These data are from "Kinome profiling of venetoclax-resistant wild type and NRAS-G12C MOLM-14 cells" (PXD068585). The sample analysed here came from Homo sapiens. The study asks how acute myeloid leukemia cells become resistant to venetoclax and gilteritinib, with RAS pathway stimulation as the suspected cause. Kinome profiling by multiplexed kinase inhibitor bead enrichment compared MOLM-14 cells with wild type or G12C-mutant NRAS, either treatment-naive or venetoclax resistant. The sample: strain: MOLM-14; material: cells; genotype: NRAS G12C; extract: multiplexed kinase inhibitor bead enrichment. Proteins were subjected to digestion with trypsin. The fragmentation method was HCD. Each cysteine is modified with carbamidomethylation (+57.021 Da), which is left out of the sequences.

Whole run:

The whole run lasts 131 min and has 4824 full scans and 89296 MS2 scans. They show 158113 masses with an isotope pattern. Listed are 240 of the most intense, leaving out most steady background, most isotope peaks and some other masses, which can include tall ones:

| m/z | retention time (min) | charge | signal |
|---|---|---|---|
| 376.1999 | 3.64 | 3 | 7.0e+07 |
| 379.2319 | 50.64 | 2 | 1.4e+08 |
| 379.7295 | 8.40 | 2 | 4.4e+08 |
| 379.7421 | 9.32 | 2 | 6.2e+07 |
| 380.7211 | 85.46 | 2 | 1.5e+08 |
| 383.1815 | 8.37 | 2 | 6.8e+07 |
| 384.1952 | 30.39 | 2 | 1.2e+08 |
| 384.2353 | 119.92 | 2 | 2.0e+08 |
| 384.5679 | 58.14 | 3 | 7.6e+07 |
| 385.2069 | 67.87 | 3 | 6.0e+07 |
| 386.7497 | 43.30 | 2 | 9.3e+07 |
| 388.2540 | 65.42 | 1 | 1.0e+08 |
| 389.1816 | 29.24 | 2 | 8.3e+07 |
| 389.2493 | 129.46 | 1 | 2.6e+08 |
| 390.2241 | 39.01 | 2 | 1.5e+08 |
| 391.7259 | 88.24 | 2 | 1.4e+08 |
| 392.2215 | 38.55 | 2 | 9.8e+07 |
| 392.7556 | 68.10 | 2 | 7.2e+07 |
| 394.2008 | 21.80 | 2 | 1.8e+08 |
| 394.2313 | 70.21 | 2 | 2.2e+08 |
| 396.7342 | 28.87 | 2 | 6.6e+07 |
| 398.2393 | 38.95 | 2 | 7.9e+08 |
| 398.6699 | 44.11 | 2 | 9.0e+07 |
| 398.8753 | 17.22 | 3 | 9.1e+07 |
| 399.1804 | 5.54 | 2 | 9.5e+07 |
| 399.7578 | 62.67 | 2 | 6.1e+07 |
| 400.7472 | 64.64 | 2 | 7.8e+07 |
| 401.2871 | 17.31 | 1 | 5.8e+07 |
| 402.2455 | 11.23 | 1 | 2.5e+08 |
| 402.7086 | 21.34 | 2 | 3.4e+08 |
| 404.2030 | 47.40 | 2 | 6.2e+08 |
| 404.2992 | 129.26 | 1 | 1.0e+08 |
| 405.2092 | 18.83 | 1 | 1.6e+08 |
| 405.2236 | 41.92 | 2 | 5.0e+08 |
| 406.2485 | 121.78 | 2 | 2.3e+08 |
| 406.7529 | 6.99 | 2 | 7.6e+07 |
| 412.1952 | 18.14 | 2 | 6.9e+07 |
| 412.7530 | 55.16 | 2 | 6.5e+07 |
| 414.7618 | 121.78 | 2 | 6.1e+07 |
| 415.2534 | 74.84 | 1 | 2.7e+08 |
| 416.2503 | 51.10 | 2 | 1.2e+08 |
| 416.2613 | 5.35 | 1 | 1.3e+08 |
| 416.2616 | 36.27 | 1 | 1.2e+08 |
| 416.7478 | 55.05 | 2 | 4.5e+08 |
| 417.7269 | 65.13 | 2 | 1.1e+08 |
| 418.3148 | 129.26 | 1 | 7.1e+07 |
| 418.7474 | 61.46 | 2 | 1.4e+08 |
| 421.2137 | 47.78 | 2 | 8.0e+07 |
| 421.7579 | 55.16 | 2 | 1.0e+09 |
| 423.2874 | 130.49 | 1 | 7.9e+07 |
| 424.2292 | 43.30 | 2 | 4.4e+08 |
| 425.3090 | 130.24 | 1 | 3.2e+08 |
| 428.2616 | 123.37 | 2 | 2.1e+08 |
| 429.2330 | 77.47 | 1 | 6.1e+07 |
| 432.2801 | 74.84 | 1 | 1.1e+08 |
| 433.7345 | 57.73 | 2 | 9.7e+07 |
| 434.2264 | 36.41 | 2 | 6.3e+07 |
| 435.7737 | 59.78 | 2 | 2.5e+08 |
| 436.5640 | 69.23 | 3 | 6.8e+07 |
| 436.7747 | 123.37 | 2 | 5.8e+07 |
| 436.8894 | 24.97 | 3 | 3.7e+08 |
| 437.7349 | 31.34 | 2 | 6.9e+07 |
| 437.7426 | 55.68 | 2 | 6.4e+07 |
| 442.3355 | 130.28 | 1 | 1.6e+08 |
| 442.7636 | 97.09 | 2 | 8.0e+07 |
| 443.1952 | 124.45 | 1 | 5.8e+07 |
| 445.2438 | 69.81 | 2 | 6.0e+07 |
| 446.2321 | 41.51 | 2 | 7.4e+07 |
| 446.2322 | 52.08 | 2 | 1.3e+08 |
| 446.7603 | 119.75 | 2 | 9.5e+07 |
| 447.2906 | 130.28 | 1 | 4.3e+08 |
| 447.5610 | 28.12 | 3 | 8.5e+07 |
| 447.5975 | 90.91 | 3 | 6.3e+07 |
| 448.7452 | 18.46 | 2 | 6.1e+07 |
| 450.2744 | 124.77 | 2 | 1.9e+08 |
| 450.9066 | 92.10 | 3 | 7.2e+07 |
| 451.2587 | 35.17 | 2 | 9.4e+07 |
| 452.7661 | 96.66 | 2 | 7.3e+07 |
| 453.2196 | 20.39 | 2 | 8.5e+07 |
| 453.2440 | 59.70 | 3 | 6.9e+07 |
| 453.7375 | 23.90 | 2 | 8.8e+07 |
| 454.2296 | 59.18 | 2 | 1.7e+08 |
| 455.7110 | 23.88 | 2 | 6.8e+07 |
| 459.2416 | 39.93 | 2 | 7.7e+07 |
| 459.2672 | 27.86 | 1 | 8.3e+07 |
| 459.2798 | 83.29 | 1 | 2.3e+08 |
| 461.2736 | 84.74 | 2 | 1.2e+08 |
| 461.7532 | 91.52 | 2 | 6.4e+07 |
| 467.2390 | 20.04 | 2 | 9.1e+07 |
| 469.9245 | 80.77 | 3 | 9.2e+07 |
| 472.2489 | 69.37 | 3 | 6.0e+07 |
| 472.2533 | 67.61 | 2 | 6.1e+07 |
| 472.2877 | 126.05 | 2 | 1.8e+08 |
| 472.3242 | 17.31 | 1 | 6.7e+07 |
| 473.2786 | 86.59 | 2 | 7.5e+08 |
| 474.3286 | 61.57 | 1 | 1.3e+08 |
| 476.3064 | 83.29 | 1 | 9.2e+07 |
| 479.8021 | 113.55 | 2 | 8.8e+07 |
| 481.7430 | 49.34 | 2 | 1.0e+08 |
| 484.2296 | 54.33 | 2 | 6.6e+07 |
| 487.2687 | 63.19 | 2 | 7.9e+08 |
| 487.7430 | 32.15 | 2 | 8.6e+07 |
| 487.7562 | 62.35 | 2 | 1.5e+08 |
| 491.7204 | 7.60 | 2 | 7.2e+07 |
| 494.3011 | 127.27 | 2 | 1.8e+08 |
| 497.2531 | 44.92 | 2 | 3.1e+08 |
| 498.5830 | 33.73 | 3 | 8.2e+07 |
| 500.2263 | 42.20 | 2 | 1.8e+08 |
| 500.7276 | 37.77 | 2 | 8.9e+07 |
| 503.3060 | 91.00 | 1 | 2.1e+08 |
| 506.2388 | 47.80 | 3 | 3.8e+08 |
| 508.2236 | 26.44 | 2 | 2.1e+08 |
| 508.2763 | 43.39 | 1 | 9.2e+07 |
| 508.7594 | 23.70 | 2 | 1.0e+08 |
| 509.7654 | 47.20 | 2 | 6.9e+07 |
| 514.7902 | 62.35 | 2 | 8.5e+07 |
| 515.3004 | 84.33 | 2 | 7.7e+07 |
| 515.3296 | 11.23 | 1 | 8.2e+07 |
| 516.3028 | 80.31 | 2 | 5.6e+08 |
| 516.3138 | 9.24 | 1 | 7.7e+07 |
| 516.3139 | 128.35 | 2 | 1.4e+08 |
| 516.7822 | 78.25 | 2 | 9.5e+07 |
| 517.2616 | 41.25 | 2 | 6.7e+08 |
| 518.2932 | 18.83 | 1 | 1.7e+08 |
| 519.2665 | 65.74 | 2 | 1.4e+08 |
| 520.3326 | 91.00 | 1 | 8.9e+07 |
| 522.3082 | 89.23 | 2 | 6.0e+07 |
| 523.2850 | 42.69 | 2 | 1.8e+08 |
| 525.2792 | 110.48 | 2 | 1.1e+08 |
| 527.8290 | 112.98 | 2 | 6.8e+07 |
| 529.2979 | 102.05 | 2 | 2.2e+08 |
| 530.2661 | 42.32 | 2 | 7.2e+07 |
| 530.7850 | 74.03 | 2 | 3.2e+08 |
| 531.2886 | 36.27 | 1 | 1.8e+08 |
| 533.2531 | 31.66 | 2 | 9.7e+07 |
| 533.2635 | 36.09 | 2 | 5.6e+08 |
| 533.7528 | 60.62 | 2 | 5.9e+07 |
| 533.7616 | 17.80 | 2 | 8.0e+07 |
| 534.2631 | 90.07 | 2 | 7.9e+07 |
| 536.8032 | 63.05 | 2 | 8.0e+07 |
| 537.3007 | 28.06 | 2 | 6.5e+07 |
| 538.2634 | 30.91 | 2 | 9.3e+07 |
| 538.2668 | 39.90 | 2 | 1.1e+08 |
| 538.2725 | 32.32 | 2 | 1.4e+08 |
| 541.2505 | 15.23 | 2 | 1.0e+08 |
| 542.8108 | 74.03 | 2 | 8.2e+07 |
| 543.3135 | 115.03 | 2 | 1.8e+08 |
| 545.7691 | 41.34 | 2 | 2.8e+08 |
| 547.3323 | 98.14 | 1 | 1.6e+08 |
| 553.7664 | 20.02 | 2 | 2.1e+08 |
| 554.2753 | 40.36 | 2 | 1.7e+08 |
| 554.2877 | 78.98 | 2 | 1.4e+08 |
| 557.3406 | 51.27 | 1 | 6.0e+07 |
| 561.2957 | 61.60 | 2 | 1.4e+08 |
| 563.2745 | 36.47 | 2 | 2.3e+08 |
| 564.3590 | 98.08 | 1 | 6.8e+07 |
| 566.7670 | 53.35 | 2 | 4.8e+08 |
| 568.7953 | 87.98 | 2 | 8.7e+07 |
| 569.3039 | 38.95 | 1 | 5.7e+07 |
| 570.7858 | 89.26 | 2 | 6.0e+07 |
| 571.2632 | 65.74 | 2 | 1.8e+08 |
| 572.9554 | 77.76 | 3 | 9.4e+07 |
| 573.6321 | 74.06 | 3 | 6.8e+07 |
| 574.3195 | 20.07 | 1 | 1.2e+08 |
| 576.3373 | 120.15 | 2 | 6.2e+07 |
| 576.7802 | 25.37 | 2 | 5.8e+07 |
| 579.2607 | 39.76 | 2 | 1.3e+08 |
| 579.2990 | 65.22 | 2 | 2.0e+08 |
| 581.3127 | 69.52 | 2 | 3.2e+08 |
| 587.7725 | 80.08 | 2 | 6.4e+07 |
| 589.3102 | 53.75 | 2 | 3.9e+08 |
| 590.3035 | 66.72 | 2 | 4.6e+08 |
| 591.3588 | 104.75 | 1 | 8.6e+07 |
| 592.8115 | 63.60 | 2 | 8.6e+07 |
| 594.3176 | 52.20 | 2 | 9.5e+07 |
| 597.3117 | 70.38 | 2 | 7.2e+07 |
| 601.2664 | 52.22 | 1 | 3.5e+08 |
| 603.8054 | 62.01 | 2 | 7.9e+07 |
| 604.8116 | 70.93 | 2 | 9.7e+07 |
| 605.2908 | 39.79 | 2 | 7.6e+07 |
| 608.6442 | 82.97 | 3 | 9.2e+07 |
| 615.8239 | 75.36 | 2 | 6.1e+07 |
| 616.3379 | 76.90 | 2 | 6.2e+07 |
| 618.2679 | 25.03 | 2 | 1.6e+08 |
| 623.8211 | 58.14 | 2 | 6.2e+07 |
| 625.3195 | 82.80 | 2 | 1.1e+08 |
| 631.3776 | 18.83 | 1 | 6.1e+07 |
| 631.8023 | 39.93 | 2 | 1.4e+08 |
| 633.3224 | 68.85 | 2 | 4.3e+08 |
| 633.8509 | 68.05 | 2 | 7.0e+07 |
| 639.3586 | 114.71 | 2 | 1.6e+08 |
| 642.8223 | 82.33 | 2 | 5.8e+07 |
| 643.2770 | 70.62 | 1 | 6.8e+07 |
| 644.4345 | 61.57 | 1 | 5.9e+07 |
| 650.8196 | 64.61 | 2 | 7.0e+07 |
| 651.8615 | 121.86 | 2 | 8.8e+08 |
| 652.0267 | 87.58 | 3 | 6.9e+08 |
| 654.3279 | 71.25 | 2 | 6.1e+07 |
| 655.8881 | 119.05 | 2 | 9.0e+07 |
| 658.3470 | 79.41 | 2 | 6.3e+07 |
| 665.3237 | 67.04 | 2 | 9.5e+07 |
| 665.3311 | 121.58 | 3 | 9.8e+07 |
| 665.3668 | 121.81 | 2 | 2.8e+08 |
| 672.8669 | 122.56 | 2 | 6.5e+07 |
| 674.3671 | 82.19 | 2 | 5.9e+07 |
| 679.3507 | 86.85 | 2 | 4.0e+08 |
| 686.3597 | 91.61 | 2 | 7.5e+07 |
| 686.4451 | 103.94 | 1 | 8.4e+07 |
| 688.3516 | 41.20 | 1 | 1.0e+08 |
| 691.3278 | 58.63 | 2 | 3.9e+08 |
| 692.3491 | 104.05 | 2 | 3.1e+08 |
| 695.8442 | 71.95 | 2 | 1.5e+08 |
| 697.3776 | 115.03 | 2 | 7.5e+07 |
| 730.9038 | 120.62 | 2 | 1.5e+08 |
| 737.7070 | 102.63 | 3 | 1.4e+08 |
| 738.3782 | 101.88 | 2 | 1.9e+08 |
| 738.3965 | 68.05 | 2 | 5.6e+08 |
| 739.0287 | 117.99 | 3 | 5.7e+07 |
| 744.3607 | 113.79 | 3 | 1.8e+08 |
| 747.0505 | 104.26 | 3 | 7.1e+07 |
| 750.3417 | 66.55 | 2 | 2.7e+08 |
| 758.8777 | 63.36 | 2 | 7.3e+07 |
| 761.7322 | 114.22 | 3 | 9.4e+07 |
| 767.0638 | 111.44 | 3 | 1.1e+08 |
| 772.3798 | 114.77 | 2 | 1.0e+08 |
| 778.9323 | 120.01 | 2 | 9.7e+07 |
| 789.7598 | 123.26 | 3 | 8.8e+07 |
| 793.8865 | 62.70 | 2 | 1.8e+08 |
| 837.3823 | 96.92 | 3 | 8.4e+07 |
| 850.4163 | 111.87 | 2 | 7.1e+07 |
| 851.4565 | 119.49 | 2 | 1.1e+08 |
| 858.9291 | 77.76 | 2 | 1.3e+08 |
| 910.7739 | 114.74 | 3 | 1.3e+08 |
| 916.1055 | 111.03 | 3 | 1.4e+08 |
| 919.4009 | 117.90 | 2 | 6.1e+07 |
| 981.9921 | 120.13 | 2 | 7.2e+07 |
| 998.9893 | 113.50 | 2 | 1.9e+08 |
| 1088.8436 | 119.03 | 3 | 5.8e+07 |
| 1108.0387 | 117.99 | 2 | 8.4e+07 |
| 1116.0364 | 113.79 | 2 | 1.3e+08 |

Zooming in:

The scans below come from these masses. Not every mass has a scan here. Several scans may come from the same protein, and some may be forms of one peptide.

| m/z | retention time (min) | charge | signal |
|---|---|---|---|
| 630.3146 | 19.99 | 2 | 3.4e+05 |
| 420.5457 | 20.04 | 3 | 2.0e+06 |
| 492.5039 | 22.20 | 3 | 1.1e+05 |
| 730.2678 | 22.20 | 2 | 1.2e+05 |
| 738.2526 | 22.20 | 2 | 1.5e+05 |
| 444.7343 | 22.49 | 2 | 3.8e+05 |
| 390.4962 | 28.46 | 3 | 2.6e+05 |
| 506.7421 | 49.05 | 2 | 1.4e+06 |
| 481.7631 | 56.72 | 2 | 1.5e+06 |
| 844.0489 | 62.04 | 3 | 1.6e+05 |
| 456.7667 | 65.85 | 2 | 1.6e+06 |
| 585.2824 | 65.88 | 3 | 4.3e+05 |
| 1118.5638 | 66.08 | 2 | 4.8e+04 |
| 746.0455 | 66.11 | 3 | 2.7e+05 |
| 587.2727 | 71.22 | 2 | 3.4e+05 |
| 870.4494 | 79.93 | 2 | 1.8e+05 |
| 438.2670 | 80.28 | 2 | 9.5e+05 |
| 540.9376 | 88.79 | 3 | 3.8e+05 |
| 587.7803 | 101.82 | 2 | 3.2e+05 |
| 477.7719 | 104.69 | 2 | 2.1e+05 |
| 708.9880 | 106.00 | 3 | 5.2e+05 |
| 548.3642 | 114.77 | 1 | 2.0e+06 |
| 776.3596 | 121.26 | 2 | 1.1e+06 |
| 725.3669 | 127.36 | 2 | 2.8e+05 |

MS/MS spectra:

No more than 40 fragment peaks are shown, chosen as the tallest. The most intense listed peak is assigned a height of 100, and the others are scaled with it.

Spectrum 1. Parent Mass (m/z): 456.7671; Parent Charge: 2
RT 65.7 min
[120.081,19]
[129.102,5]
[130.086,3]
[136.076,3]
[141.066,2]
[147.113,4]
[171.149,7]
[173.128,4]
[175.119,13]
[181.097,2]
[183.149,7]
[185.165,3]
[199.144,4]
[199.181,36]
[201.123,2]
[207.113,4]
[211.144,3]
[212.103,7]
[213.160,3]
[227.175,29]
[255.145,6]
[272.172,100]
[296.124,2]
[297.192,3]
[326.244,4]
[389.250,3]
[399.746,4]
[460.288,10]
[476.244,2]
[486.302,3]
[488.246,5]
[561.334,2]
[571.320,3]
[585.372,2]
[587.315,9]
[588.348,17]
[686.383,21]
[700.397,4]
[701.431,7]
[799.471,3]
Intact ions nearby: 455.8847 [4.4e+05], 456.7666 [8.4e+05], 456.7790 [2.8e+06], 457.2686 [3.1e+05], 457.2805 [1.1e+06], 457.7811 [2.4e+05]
Best match: GGPLQALTR
Chance of being right: 0.99
Other candidates: none
From: Lamina-associated polypeptide 2, isoforms beta/gamma (TMPO, P42167)
Peaks accounted for: 175.12 = y1; 212.10 = b3; 389.25 = y3; 399.75 = y7 2+; 460.29 = y4; 571.32 = y5-NH3; 588.35 = y5; 701.43 = y6
Apparently also in the isolation window: LLVVTDPR (2+), giving 227.18 = b2; 272.17 = y2; 326.24 = b3; 488.25 = y4; 587.32 = y5; 686.38 = y6; 799.47 = y7

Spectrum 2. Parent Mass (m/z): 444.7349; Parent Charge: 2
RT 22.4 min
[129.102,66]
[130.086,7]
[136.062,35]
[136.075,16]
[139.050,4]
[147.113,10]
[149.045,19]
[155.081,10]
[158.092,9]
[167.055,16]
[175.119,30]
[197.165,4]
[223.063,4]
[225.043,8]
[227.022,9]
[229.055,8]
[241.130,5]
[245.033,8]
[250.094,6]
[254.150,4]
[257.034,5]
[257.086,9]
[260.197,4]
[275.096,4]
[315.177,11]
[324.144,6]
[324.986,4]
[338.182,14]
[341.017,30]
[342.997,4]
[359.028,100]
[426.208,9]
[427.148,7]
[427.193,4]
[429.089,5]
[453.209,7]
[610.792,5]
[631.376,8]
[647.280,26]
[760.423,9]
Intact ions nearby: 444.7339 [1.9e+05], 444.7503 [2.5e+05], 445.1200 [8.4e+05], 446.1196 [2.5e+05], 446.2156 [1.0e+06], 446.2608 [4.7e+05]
Best match: KIPMEDR
Chance of being right: 0.85
Other candidates: other - 0.15
From: G1/S-specific cyclin-E2 (CCNE2, O96020)
Peaks accounted for: 158.09 = y1-NH3; 175.12 = y1; 324.14 = y5 2+; 647.28 = y5

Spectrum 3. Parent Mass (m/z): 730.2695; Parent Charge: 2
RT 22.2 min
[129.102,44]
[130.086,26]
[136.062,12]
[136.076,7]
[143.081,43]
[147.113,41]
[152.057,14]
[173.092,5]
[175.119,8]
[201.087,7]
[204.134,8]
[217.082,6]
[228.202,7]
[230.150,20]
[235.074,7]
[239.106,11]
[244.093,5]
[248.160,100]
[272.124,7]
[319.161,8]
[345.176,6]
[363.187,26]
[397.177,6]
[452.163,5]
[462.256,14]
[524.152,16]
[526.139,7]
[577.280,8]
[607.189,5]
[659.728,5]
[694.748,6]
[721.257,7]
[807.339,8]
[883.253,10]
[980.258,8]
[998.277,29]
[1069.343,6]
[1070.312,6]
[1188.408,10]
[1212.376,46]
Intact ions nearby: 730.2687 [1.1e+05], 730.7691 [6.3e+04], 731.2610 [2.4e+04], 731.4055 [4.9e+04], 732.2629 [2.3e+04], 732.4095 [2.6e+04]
Best match: AAEDDEDDDVDTK with a sodium ion in place of a proton (+21.982 Da); the site is not settled
Chance of being right: 0.90
Other candidates: none
From: Prothymosin alpha (PTMA, P06454)
Peaks accounted for: 129.10 = y1-H2O; 130.09 = y1-NH3; 143.08 = b2; 147.11 = y1; 173.09 = AE-CO internal; 201.09 = AE internal; 217.08 = DT internal; 230.15 = y2-H2O; 248.16 = y2; 272.12 = b3; 345.18 = y3-H2O; 363.19 = y3; 462.26 = y4; 577.28 = y5; 694.75 = y12 2+; 721.26 = precursor-H2O 2+; 807.34 = y7; 883.25 = b8; 998.28 = b9; 1188.41 = y10; 1212.38 = b11

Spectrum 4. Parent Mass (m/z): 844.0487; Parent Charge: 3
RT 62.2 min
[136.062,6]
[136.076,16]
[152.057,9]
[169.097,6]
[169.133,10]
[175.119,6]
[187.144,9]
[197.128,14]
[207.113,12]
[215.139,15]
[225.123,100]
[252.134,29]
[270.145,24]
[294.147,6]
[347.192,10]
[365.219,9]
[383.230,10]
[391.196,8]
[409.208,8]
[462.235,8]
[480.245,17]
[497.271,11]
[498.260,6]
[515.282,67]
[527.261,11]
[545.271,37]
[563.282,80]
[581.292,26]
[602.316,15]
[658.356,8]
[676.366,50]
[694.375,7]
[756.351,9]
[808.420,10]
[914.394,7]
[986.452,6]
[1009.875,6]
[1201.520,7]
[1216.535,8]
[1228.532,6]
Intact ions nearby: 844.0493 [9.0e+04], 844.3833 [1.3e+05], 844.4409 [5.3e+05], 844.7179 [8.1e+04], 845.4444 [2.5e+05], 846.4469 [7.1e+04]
Best match: no reliable match

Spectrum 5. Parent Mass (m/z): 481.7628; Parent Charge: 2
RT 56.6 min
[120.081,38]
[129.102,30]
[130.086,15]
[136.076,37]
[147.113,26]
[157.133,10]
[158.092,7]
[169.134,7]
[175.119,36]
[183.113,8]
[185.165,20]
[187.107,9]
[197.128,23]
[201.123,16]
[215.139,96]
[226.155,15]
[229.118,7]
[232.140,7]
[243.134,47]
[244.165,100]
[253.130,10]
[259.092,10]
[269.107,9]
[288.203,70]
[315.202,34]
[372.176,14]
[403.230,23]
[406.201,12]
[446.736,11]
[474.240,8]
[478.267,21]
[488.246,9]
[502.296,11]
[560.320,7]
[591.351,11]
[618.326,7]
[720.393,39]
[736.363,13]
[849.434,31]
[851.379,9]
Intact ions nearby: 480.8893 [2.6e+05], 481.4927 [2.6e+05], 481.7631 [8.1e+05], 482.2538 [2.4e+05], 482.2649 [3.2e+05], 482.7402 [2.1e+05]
Best match: LEEIYAPK
Chance of being right: 0.99
Other candidates: none
From: G1/S-specific cyclin-E2 (CCNE2, O96020)
Peaks accounted for: 129.10 = y1-H2O; 130.09 = y1-NH3; 136.08 = immonium Y; 147.11 = y1; 215.14 = a2; 226.16 = y2-H2O; 243.13 = b2; 244.17 = y2; 259.09 = EE internal; 315.20 = y3; 372.18 = b3; 478.27 = y4; 591.35 = y5; 720.39 = y6; 849.43 = y7

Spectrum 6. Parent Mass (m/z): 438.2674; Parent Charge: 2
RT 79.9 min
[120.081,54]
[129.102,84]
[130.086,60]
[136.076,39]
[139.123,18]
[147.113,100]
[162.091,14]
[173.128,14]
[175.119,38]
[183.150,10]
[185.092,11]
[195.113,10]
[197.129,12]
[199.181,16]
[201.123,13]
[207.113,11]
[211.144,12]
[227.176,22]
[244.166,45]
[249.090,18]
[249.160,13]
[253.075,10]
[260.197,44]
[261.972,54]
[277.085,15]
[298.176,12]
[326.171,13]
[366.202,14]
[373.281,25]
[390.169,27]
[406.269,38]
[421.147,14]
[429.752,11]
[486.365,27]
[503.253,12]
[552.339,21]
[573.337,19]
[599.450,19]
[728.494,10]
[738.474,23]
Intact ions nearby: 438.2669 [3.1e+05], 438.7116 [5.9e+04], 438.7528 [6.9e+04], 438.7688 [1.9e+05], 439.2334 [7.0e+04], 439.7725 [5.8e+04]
Best match: M[Oxidation]ELIILK
Chance of being right: 0.99
Other candidates: none
From: G1/S-specific cyclin-E2 (CCNE2, O96020)
Peaks accounted for: 129.10 = y1-H2O; 130.09 = y1-NH3; 147.11 = y1; 249.09 = a2; 260.20 = y2; 277.09 = b2; 326.17 = b3-CH4SO; 373.28 = y3; 390.17 = b3; 406.27 = precursor-CH4SO 2+; 429.75 = precursor-NH3 2+; 486.37 = y4; 503.25 = b4; 552.34 = b5-CH4SO; 599.45 = y5; 728.49 = y6

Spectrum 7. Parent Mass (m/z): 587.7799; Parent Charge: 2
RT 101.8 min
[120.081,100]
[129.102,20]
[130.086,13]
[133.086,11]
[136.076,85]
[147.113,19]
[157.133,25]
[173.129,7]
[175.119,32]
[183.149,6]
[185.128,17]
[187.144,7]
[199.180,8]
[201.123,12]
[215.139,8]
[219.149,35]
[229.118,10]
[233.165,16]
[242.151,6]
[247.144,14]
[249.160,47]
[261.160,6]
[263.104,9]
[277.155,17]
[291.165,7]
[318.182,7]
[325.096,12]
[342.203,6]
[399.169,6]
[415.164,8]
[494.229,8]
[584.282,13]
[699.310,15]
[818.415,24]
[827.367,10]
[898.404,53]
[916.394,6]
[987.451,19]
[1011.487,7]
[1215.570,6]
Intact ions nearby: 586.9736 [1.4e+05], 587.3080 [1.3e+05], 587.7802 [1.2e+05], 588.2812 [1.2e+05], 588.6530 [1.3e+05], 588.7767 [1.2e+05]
Best match: YLAQDFFDR
Chance of being right: 0.99
Other candidates: none
From: G1/S-specific cyclin-E2 (CCNE2, O96020) (or a close relative)
Peaks accounted for: 120.08 = immonium F; 136.08 = immonium Y; 157.13 = LA-CO internal; 175.12 = y1; 185.13 = LA internal; 249.16 = a2; 263.10 = DF internal; 277.16 = b2; 584.28 = y4; 699.31 = y5; 827.37 = y6; 898.40 = y7; 1011.49 = y8

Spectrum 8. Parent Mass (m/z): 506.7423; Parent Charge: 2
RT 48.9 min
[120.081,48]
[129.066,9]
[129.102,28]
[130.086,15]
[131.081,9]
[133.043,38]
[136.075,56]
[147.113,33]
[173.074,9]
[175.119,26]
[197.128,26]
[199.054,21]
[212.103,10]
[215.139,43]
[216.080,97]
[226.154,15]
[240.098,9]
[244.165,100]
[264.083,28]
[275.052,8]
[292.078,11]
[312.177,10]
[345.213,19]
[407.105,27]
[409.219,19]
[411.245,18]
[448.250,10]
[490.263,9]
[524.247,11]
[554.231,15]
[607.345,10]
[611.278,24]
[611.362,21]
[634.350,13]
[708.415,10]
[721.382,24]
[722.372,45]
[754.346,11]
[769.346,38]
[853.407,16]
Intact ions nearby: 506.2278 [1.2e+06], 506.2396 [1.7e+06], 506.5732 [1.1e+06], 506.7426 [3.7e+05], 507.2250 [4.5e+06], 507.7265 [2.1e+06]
Best match: EIGTSDFSR via the M+1 peak
Chance of being right: 0.90
Other candidates: none
From: G1/S-specific cyclin-E2 (CCNE2, O96020)
Peaks accounted for: 120.08 = immonium F; 175.12 = y1; 215.14 = a2; 409.22 = y3; 524.25 = y4; 611.28 = y5; 769.35 = y7

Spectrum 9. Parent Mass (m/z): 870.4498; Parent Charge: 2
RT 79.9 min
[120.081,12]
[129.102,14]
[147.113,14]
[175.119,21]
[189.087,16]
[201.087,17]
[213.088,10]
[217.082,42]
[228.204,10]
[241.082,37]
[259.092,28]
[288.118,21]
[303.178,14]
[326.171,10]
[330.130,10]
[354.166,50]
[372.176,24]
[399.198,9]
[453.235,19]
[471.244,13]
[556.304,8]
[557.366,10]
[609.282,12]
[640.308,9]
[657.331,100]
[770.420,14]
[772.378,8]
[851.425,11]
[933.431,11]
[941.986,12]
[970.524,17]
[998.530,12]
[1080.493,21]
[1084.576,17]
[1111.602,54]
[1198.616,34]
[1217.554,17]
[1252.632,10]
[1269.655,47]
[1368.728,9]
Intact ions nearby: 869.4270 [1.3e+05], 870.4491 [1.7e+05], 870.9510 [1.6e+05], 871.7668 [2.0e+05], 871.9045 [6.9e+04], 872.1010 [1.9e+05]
Best match: [Acetyl]-SELVANNVTLPAGEQR
Chance of being right: 0.80
Other candidates: other - 0.20
From: Lamina-associated polypeptide 2, isoforms beta/gamma (TMPO, P42167), if the peptide is right
Peaks accounted for: 175.12 = y1; 241.08 = b2-H2O; 259.09 = b2; 303.18 = y2; 354.17 = b3-H2O; 372.18 = b3; 399.20 = VANN internal; 453.24 = b4-H2O; 471.24 = b4; 640.31 = y6-NH3; 657.33 = y6; 770.42 = y7; 851.43 = b8-H2O; 970.52 = y9; 1084.58 = y10; 1198.62 = y11; 1252.63 = y12-NH3; 1269.66 = y12; 1368.73 = y13

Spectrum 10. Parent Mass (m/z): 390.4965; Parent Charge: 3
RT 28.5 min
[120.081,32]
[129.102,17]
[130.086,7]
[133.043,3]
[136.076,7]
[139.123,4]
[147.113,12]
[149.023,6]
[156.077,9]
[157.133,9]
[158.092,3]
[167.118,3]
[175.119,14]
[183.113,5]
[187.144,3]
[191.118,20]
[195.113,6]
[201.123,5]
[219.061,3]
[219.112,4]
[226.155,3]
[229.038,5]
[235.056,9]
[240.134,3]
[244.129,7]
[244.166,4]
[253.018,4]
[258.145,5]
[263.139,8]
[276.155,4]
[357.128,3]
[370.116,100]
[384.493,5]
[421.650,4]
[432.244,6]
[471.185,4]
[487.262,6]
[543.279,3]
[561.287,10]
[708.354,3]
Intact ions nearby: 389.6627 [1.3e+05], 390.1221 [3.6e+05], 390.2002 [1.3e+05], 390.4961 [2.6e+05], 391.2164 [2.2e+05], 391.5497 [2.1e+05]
Best match: EVVEEAENGR plus a calcium ion in place of two protons (+37.947 Da), site not determined
Chance of being right: 0.40
Other candidates: other - 0.60
From: Prothymosin alpha (PTMA, P06454), if the peptide is right
Peaks accounted for: 158.09 = y1-NH3; 175.12 = y1; 201.12 = a2; 357.13 = y6 2+; 384.49 = precursor-H2O 3+; 421.65 = y7 2+; 471.19 = y8 2+

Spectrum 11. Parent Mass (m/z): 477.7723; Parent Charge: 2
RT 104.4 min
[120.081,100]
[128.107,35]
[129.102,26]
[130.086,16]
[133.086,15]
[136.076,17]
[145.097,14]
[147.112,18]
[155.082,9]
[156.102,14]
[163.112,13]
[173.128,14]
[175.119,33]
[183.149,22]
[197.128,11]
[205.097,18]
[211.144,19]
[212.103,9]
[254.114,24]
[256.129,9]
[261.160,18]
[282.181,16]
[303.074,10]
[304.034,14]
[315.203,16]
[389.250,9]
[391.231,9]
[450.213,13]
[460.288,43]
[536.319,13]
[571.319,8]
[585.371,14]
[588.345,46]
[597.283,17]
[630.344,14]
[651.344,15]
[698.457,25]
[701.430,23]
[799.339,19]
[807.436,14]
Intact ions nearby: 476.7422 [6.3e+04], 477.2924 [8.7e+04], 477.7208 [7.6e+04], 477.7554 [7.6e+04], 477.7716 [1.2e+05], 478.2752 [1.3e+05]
Compared with scan 1, this peptide measures about 42.01 Da heavier. The peaks in common include that scan's y1, y3, y4, y5 and y6. Moved by the same mass: that scan's b3 to 254.11.
Best match: [Acetyl]-GGPLQALTR
Chance of being right: 0.85
Other candidates: other - 0.15
From: Lamina-associated polypeptide 2, isoforms beta/gamma (TMPO, P42167)
Peaks accounted for: 175.12 = y1; 254.11 = b3; 389.25 = y3; 391.23 = y7-NH3 2+; 460.29 = y4; 571.32 = y5-NH3; 588.35 = y5; 701.43 = y6

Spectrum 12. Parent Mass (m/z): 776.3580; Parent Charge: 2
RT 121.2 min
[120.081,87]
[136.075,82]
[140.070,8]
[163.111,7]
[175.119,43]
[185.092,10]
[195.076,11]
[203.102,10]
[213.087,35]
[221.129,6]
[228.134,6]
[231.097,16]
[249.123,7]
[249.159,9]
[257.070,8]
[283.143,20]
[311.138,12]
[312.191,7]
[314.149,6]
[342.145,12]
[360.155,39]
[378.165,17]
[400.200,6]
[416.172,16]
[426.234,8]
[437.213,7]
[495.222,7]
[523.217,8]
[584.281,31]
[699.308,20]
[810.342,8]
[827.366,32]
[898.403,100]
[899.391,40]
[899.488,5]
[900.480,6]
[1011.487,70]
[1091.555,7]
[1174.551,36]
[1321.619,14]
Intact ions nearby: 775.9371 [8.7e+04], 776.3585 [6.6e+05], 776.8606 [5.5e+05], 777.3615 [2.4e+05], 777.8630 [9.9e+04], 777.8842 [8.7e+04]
Against scan 7, this peptide measures about 377.16 Da heavier. The peaks in common include that scan's y1, y4, y5, y6, y7 and y8.
Best match: ETFYLAQDFFDR
Chance of being right: 0.99
Other candidates: none
From: G1/S-specific cyclin-E2 (CCNE2, O96020) (or a close relative)
Peaks accounted for: 120.08 = immonium F; 136.08 = immonium Y; 175.12 = y1; 203.10 = a2; 213.09 = b2-H2O; 221.13 = TF-CO internal; 231.10 = b2; 249.12 = TF internal; 283.14 = FY-CO internal; 311.14 = FY internal; 360.16 = b3-H2O; 378.17 = b3; 437.21 = y3; 523.22 = b4-H2O; 584.28 = y4; 699.31 = y5; 810.34 = y6-NH3; 827.37 = y6; 898.40 = y7; 1011.49 = y8; 1174.55 = y9; 1321.62 = y10

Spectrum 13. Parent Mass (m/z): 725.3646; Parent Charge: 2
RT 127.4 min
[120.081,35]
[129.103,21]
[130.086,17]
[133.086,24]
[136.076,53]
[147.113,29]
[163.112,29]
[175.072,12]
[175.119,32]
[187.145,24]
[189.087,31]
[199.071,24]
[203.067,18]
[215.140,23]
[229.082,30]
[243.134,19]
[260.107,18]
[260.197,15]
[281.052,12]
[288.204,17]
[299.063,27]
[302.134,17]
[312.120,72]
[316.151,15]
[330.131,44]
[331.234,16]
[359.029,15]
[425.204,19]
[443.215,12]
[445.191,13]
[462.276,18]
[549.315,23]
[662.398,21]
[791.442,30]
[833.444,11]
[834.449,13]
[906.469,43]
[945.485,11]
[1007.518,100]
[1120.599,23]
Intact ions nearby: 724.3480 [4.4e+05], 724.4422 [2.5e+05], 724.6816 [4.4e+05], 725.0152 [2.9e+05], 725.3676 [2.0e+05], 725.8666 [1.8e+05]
Best match: [Acetyl]-ADTLTDEINFLR
Chance of being right: 0.85
Other candidates: other - 0.15
From: Keratin, type II cytoskeletal 6B (KRT6B, P04259) (or a close relative), a common contaminant
Peaks accounted for: 120.08 = immonium F; 175.12 = y1; 187.15 = TL-CO internal; 215.14 = TL internal; 229.08 = b2; 243.13 = EI internal; 288.20 = y2; 302.13 = a3; 312.12 = b3-H2O; 330.13 = b3; 425.20 = b4-H2O; 443.22 = b4; 549.32 = y4; 662.40 = y5; 791.44 = y6; 906.47 = y7; 1007.52 = y8; 1120.60 = y9

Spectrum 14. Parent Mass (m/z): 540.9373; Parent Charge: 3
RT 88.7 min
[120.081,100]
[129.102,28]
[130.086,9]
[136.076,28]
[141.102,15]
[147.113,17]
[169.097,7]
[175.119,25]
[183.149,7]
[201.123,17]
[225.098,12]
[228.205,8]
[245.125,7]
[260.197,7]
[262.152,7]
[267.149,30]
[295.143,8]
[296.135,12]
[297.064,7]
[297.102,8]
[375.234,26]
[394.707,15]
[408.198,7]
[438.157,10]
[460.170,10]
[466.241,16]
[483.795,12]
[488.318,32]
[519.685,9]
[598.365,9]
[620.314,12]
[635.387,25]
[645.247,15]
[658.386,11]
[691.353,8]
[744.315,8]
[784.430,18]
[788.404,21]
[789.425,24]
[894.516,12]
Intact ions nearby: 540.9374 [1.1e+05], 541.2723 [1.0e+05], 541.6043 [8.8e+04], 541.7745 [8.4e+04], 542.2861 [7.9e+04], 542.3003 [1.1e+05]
Best match: none found

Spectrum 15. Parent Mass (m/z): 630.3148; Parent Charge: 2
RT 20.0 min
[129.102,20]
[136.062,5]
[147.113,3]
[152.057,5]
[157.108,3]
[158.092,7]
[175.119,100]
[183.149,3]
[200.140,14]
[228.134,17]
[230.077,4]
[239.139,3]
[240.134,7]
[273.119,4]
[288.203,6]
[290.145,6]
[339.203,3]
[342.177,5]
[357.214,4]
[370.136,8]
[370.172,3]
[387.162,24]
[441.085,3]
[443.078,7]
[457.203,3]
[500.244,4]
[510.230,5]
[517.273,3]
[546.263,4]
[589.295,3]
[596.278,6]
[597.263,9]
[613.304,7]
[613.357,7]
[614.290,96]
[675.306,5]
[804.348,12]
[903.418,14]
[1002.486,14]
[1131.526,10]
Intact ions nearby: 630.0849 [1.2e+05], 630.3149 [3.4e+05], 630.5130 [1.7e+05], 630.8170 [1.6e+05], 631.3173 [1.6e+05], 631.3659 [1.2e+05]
Best match: KEVVEEAENGR
Chance of being right: 0.99
Other candidates: none
From: Prothymosin alpha (PTMA, P06454)
Peaks accounted for: 157.11 = y1-H2O; 158.09 = y1-NH3; 175.12 = y1; 240.13 = b2-H2O; 339.20 = b3-H2O; 357.21 = b3; 546.26 = y5; 675.31 = y6; 804.35 = y7; 903.42 = y8; 1002.49 = y9; 1131.53 = y10

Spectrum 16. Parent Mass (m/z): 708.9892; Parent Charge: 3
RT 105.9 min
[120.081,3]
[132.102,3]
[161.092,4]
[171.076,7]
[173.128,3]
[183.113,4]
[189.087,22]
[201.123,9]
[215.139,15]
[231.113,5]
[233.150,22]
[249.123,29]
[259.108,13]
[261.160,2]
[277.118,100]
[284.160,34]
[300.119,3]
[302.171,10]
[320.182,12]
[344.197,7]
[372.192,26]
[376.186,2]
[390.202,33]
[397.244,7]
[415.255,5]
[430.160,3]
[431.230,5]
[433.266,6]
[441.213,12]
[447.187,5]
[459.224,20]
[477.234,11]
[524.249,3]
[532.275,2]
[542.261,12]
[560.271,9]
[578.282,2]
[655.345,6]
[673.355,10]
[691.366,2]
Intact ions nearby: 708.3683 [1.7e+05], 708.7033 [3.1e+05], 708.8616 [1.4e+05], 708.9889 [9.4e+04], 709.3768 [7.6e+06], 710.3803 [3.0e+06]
Best match: no confident match

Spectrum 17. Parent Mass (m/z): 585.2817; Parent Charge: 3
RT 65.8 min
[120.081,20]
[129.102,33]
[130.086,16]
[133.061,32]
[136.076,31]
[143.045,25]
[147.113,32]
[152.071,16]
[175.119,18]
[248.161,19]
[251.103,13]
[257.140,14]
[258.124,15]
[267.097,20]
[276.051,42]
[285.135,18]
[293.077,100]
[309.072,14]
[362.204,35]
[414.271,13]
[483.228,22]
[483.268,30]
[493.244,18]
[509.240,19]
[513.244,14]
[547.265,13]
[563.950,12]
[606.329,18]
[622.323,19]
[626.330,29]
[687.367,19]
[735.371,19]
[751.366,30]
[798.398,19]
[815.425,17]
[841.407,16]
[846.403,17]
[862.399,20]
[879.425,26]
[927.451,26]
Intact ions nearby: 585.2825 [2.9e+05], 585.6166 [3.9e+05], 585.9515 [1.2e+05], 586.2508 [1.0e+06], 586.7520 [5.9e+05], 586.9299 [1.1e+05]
Best match: HFEVLHSDLEPQM[Oxidation]R
Chance of being right: 0.90
Other candidates: none
From: G1/S-specific cyclin-E2 (CCNE2, O96020)
Peaks accounted for: 120.08 = immonium F; 175.12 = y1; 257.14 = a2; 285.14 = b2; 483.23 = b8 2+; 483.27 = y4-CH4SO; 513.24 = b4; 547.27 = y4; 563.95 = precursor-CH4SO 3+; 626.33 = b5; 927.45 = y8-CH4SO

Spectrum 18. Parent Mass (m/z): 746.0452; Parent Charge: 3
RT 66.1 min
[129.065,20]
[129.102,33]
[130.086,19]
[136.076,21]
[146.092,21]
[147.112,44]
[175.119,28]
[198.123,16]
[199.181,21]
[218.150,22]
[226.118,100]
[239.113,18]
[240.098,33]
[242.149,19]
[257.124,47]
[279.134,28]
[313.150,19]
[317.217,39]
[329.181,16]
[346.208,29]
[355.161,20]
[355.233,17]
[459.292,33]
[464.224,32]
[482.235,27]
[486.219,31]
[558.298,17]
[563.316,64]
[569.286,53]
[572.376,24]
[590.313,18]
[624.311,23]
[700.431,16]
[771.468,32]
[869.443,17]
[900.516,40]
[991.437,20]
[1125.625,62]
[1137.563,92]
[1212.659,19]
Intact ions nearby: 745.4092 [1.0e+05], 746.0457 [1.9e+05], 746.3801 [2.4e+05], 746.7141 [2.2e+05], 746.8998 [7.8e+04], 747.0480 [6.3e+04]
Best match: QQPQPSQTESPQEAQIIQAK
Chance of being right: 0.99
Other candidates: none
From: G1/S-specific cyclin-E2 (CCNE2, O96020)
Peaks accounted for: 129.10 = y1-H2O; 130.09 = y1-NH3; 147.11 = y1; 198.12 = QP-CO internal; 218.15 = y2; 226.12 = QP internal; 239.11 = b2-H2O; 240.10 = b2-NH3; 242.15 = QI internal; 257.12 = b2; 313.15 = QPS internal; 329.18 = y3-NH3; 346.21 = y3; 355.16 = PQE internal; 355.23 = QII internal; 459.29 = y4; 464.22 = b4-H2O; 482.24 = b4; 563.32 = y10 2+; 572.38 = y5; 700.43 = y6; 771.47 = y7; 869.44 = y16-NH3 2+; 900.52 = y8; 1125.63 = y10; 1212.66 = y11

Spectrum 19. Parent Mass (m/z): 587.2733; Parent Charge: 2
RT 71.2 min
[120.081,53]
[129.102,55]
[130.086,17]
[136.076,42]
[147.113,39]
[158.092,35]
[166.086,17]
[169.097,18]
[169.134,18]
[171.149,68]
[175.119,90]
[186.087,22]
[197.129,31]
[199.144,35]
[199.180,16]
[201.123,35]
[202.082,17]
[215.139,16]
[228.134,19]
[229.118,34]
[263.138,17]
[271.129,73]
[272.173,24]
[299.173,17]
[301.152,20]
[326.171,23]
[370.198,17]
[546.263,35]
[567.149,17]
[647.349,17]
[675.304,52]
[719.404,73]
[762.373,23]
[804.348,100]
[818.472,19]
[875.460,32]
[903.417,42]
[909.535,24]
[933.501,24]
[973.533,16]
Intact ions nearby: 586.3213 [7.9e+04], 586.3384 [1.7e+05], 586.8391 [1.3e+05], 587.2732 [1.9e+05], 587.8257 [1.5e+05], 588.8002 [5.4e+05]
Against scan 15, this peptide measures about 86.08 Da lighter. Shared peaks include that scan's y1, y5, y6, y7 and y8. Shifted by that mass: scan 15's b3 to 271.13 (b2 here).
Best match: [Acetyl]-EVVEEAENGR
Chance of being right: 0.85
Other candidates: other - 0.15
From: Prothymosin alpha (PTMA, P06454)
Peaks accounted for: 158.09 = y1-NH3; 175.12 = y1; 271.13 = b2; 370.20 = b3; 546.26 = y5; 675.30 = y6; 804.35 = y7; 903.42 = y8

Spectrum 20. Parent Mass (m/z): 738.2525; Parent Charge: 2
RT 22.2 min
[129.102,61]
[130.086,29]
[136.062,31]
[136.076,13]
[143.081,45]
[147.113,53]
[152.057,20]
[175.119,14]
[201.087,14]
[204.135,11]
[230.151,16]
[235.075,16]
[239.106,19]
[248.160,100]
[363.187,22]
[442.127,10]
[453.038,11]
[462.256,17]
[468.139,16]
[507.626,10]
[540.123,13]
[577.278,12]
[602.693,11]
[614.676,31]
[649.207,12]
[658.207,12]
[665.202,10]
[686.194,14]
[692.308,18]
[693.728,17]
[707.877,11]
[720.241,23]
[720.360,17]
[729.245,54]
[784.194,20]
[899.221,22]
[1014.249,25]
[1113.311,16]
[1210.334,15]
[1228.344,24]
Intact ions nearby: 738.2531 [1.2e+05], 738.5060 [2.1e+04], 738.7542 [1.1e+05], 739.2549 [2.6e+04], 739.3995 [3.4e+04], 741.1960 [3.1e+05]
Compared with scan 3, this peptide measures about 15.97 Da heavier. Recurring here: that scan's b2, y1, y2, y3, y4 and y5. Shifted by that mass: that scan's b8 to 899.22, b9 to 1014.25, b11 to 1228.34.
Best match: AAEDDEDDDVDTK with a calcium ion in place of two protons (+37.947 Da); the site is not settled
Chance of being right: 0.90
Other candidates: none
From: Prothymosin alpha (PTMA, P06454)
Peaks accounted for: 129.10 = y1-H2O; 130.09 = y1-NH3; 143.08 = b2; 147.11 = y1; 201.09 = AE internal; 230.15 = y2-H2O; 248.16 = y2; 363.19 = y3; 462.26 = y4; 540.12 = b5; 577.28 = y5; 602.69 = y10 2+; 658.21 = y11-H2O 2+; 692.31 = y6; 693.73 = y12-H2O 2+; 729.25 = precursor-H2O 2+; 784.19 = b7; 899.22 = b8; 1014.25 = b9; 1113.31 = b10; 1210.33 = b11-H2O; 1228.34 = b11

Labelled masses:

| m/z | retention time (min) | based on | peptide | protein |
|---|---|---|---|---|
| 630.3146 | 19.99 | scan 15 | KEVVEEAENGR | PTMA |
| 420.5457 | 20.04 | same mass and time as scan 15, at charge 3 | KEVVEEAENGR | PTMA |
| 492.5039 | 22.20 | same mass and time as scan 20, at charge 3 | AAEDDEDDDVDTK with a calcium ion in place of two protons (+37.947 Da) (unlocalised) | PTMA |
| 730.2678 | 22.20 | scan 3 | AAEDDEDDDVDTK with a sodium ion in place of a proton (+21.982 Da); the site is not settled | PTMA |
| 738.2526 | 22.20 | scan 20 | AAEDDEDDDVDTK with a calcium ion in place of two protons (+37.947 Da) (unlocalised) | PTMA |
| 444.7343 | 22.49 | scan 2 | KIPMEDR | CCNE2 |
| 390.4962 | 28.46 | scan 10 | EVVEEAENGR, carrying a calcium ion in place of two protons (+37.947 Da) at an undetermined site (only a guess) | PTMA, if the peptide is right |
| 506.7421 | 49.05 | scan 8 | EIGTSDFSR via the M+1 peak | CCNE2 |
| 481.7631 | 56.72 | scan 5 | LEEIYAPK | CCNE2 |
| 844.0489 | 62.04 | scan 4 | unknown | - |
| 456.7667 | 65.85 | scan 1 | GGPLQALTR | TMPO |
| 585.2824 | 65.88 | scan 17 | HFEVLHSDLEPQM[Oxidation]R | CCNE2 |
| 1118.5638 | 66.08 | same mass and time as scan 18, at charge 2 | QQPQPSQTESPQEAQIIQAK | CCNE2 |
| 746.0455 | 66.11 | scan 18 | QQPQPSQTESPQEAQIIQAK | CCNE2 |
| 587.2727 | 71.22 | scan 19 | [Acetyl]-EVVEEAENGR | PTMA |
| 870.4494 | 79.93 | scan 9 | [Acetyl]-SELVANNVTLPAGEQR (uncertain) | TMPO, if the peptide is right |
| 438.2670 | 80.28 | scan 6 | M[Oxidation]ELIILK | CCNE2 |
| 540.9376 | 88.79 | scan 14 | unknown | - |
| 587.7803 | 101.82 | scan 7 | YLAQDFFDR | CCNE2 (or a close relative) |
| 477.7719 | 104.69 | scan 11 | [Acetyl]-GGPLQALTR | TMPO |
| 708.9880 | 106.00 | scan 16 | unknown | - |
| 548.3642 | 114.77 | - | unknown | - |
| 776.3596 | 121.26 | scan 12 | ETFYLAQDFFDR | CCNE2 (or a close relative) |
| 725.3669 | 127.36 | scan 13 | [Acetyl]-ADTLTDEINFLR | KRT6B (or a close relative), a contaminant |

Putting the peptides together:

- Scans 2, 5, 6, 7, 8, 12, 17 and 18: 8 peptides of G1/S-specific cyclin-E2 (CCNE2, O96020). These scans cover residues 12-31, 78-86, 129-142, 161-172, 199-206, 226-232 and 348-354 of its 404 residues. 2 of the peptides could also come from a close relative.
- Scans 3, 15, 19 and 20: 3 peptides of Prothymosin alpha (PTMA, P06454). These scans cover residues 21-31 and 91-103 of its 111 residues. Scan 10 may belong here too.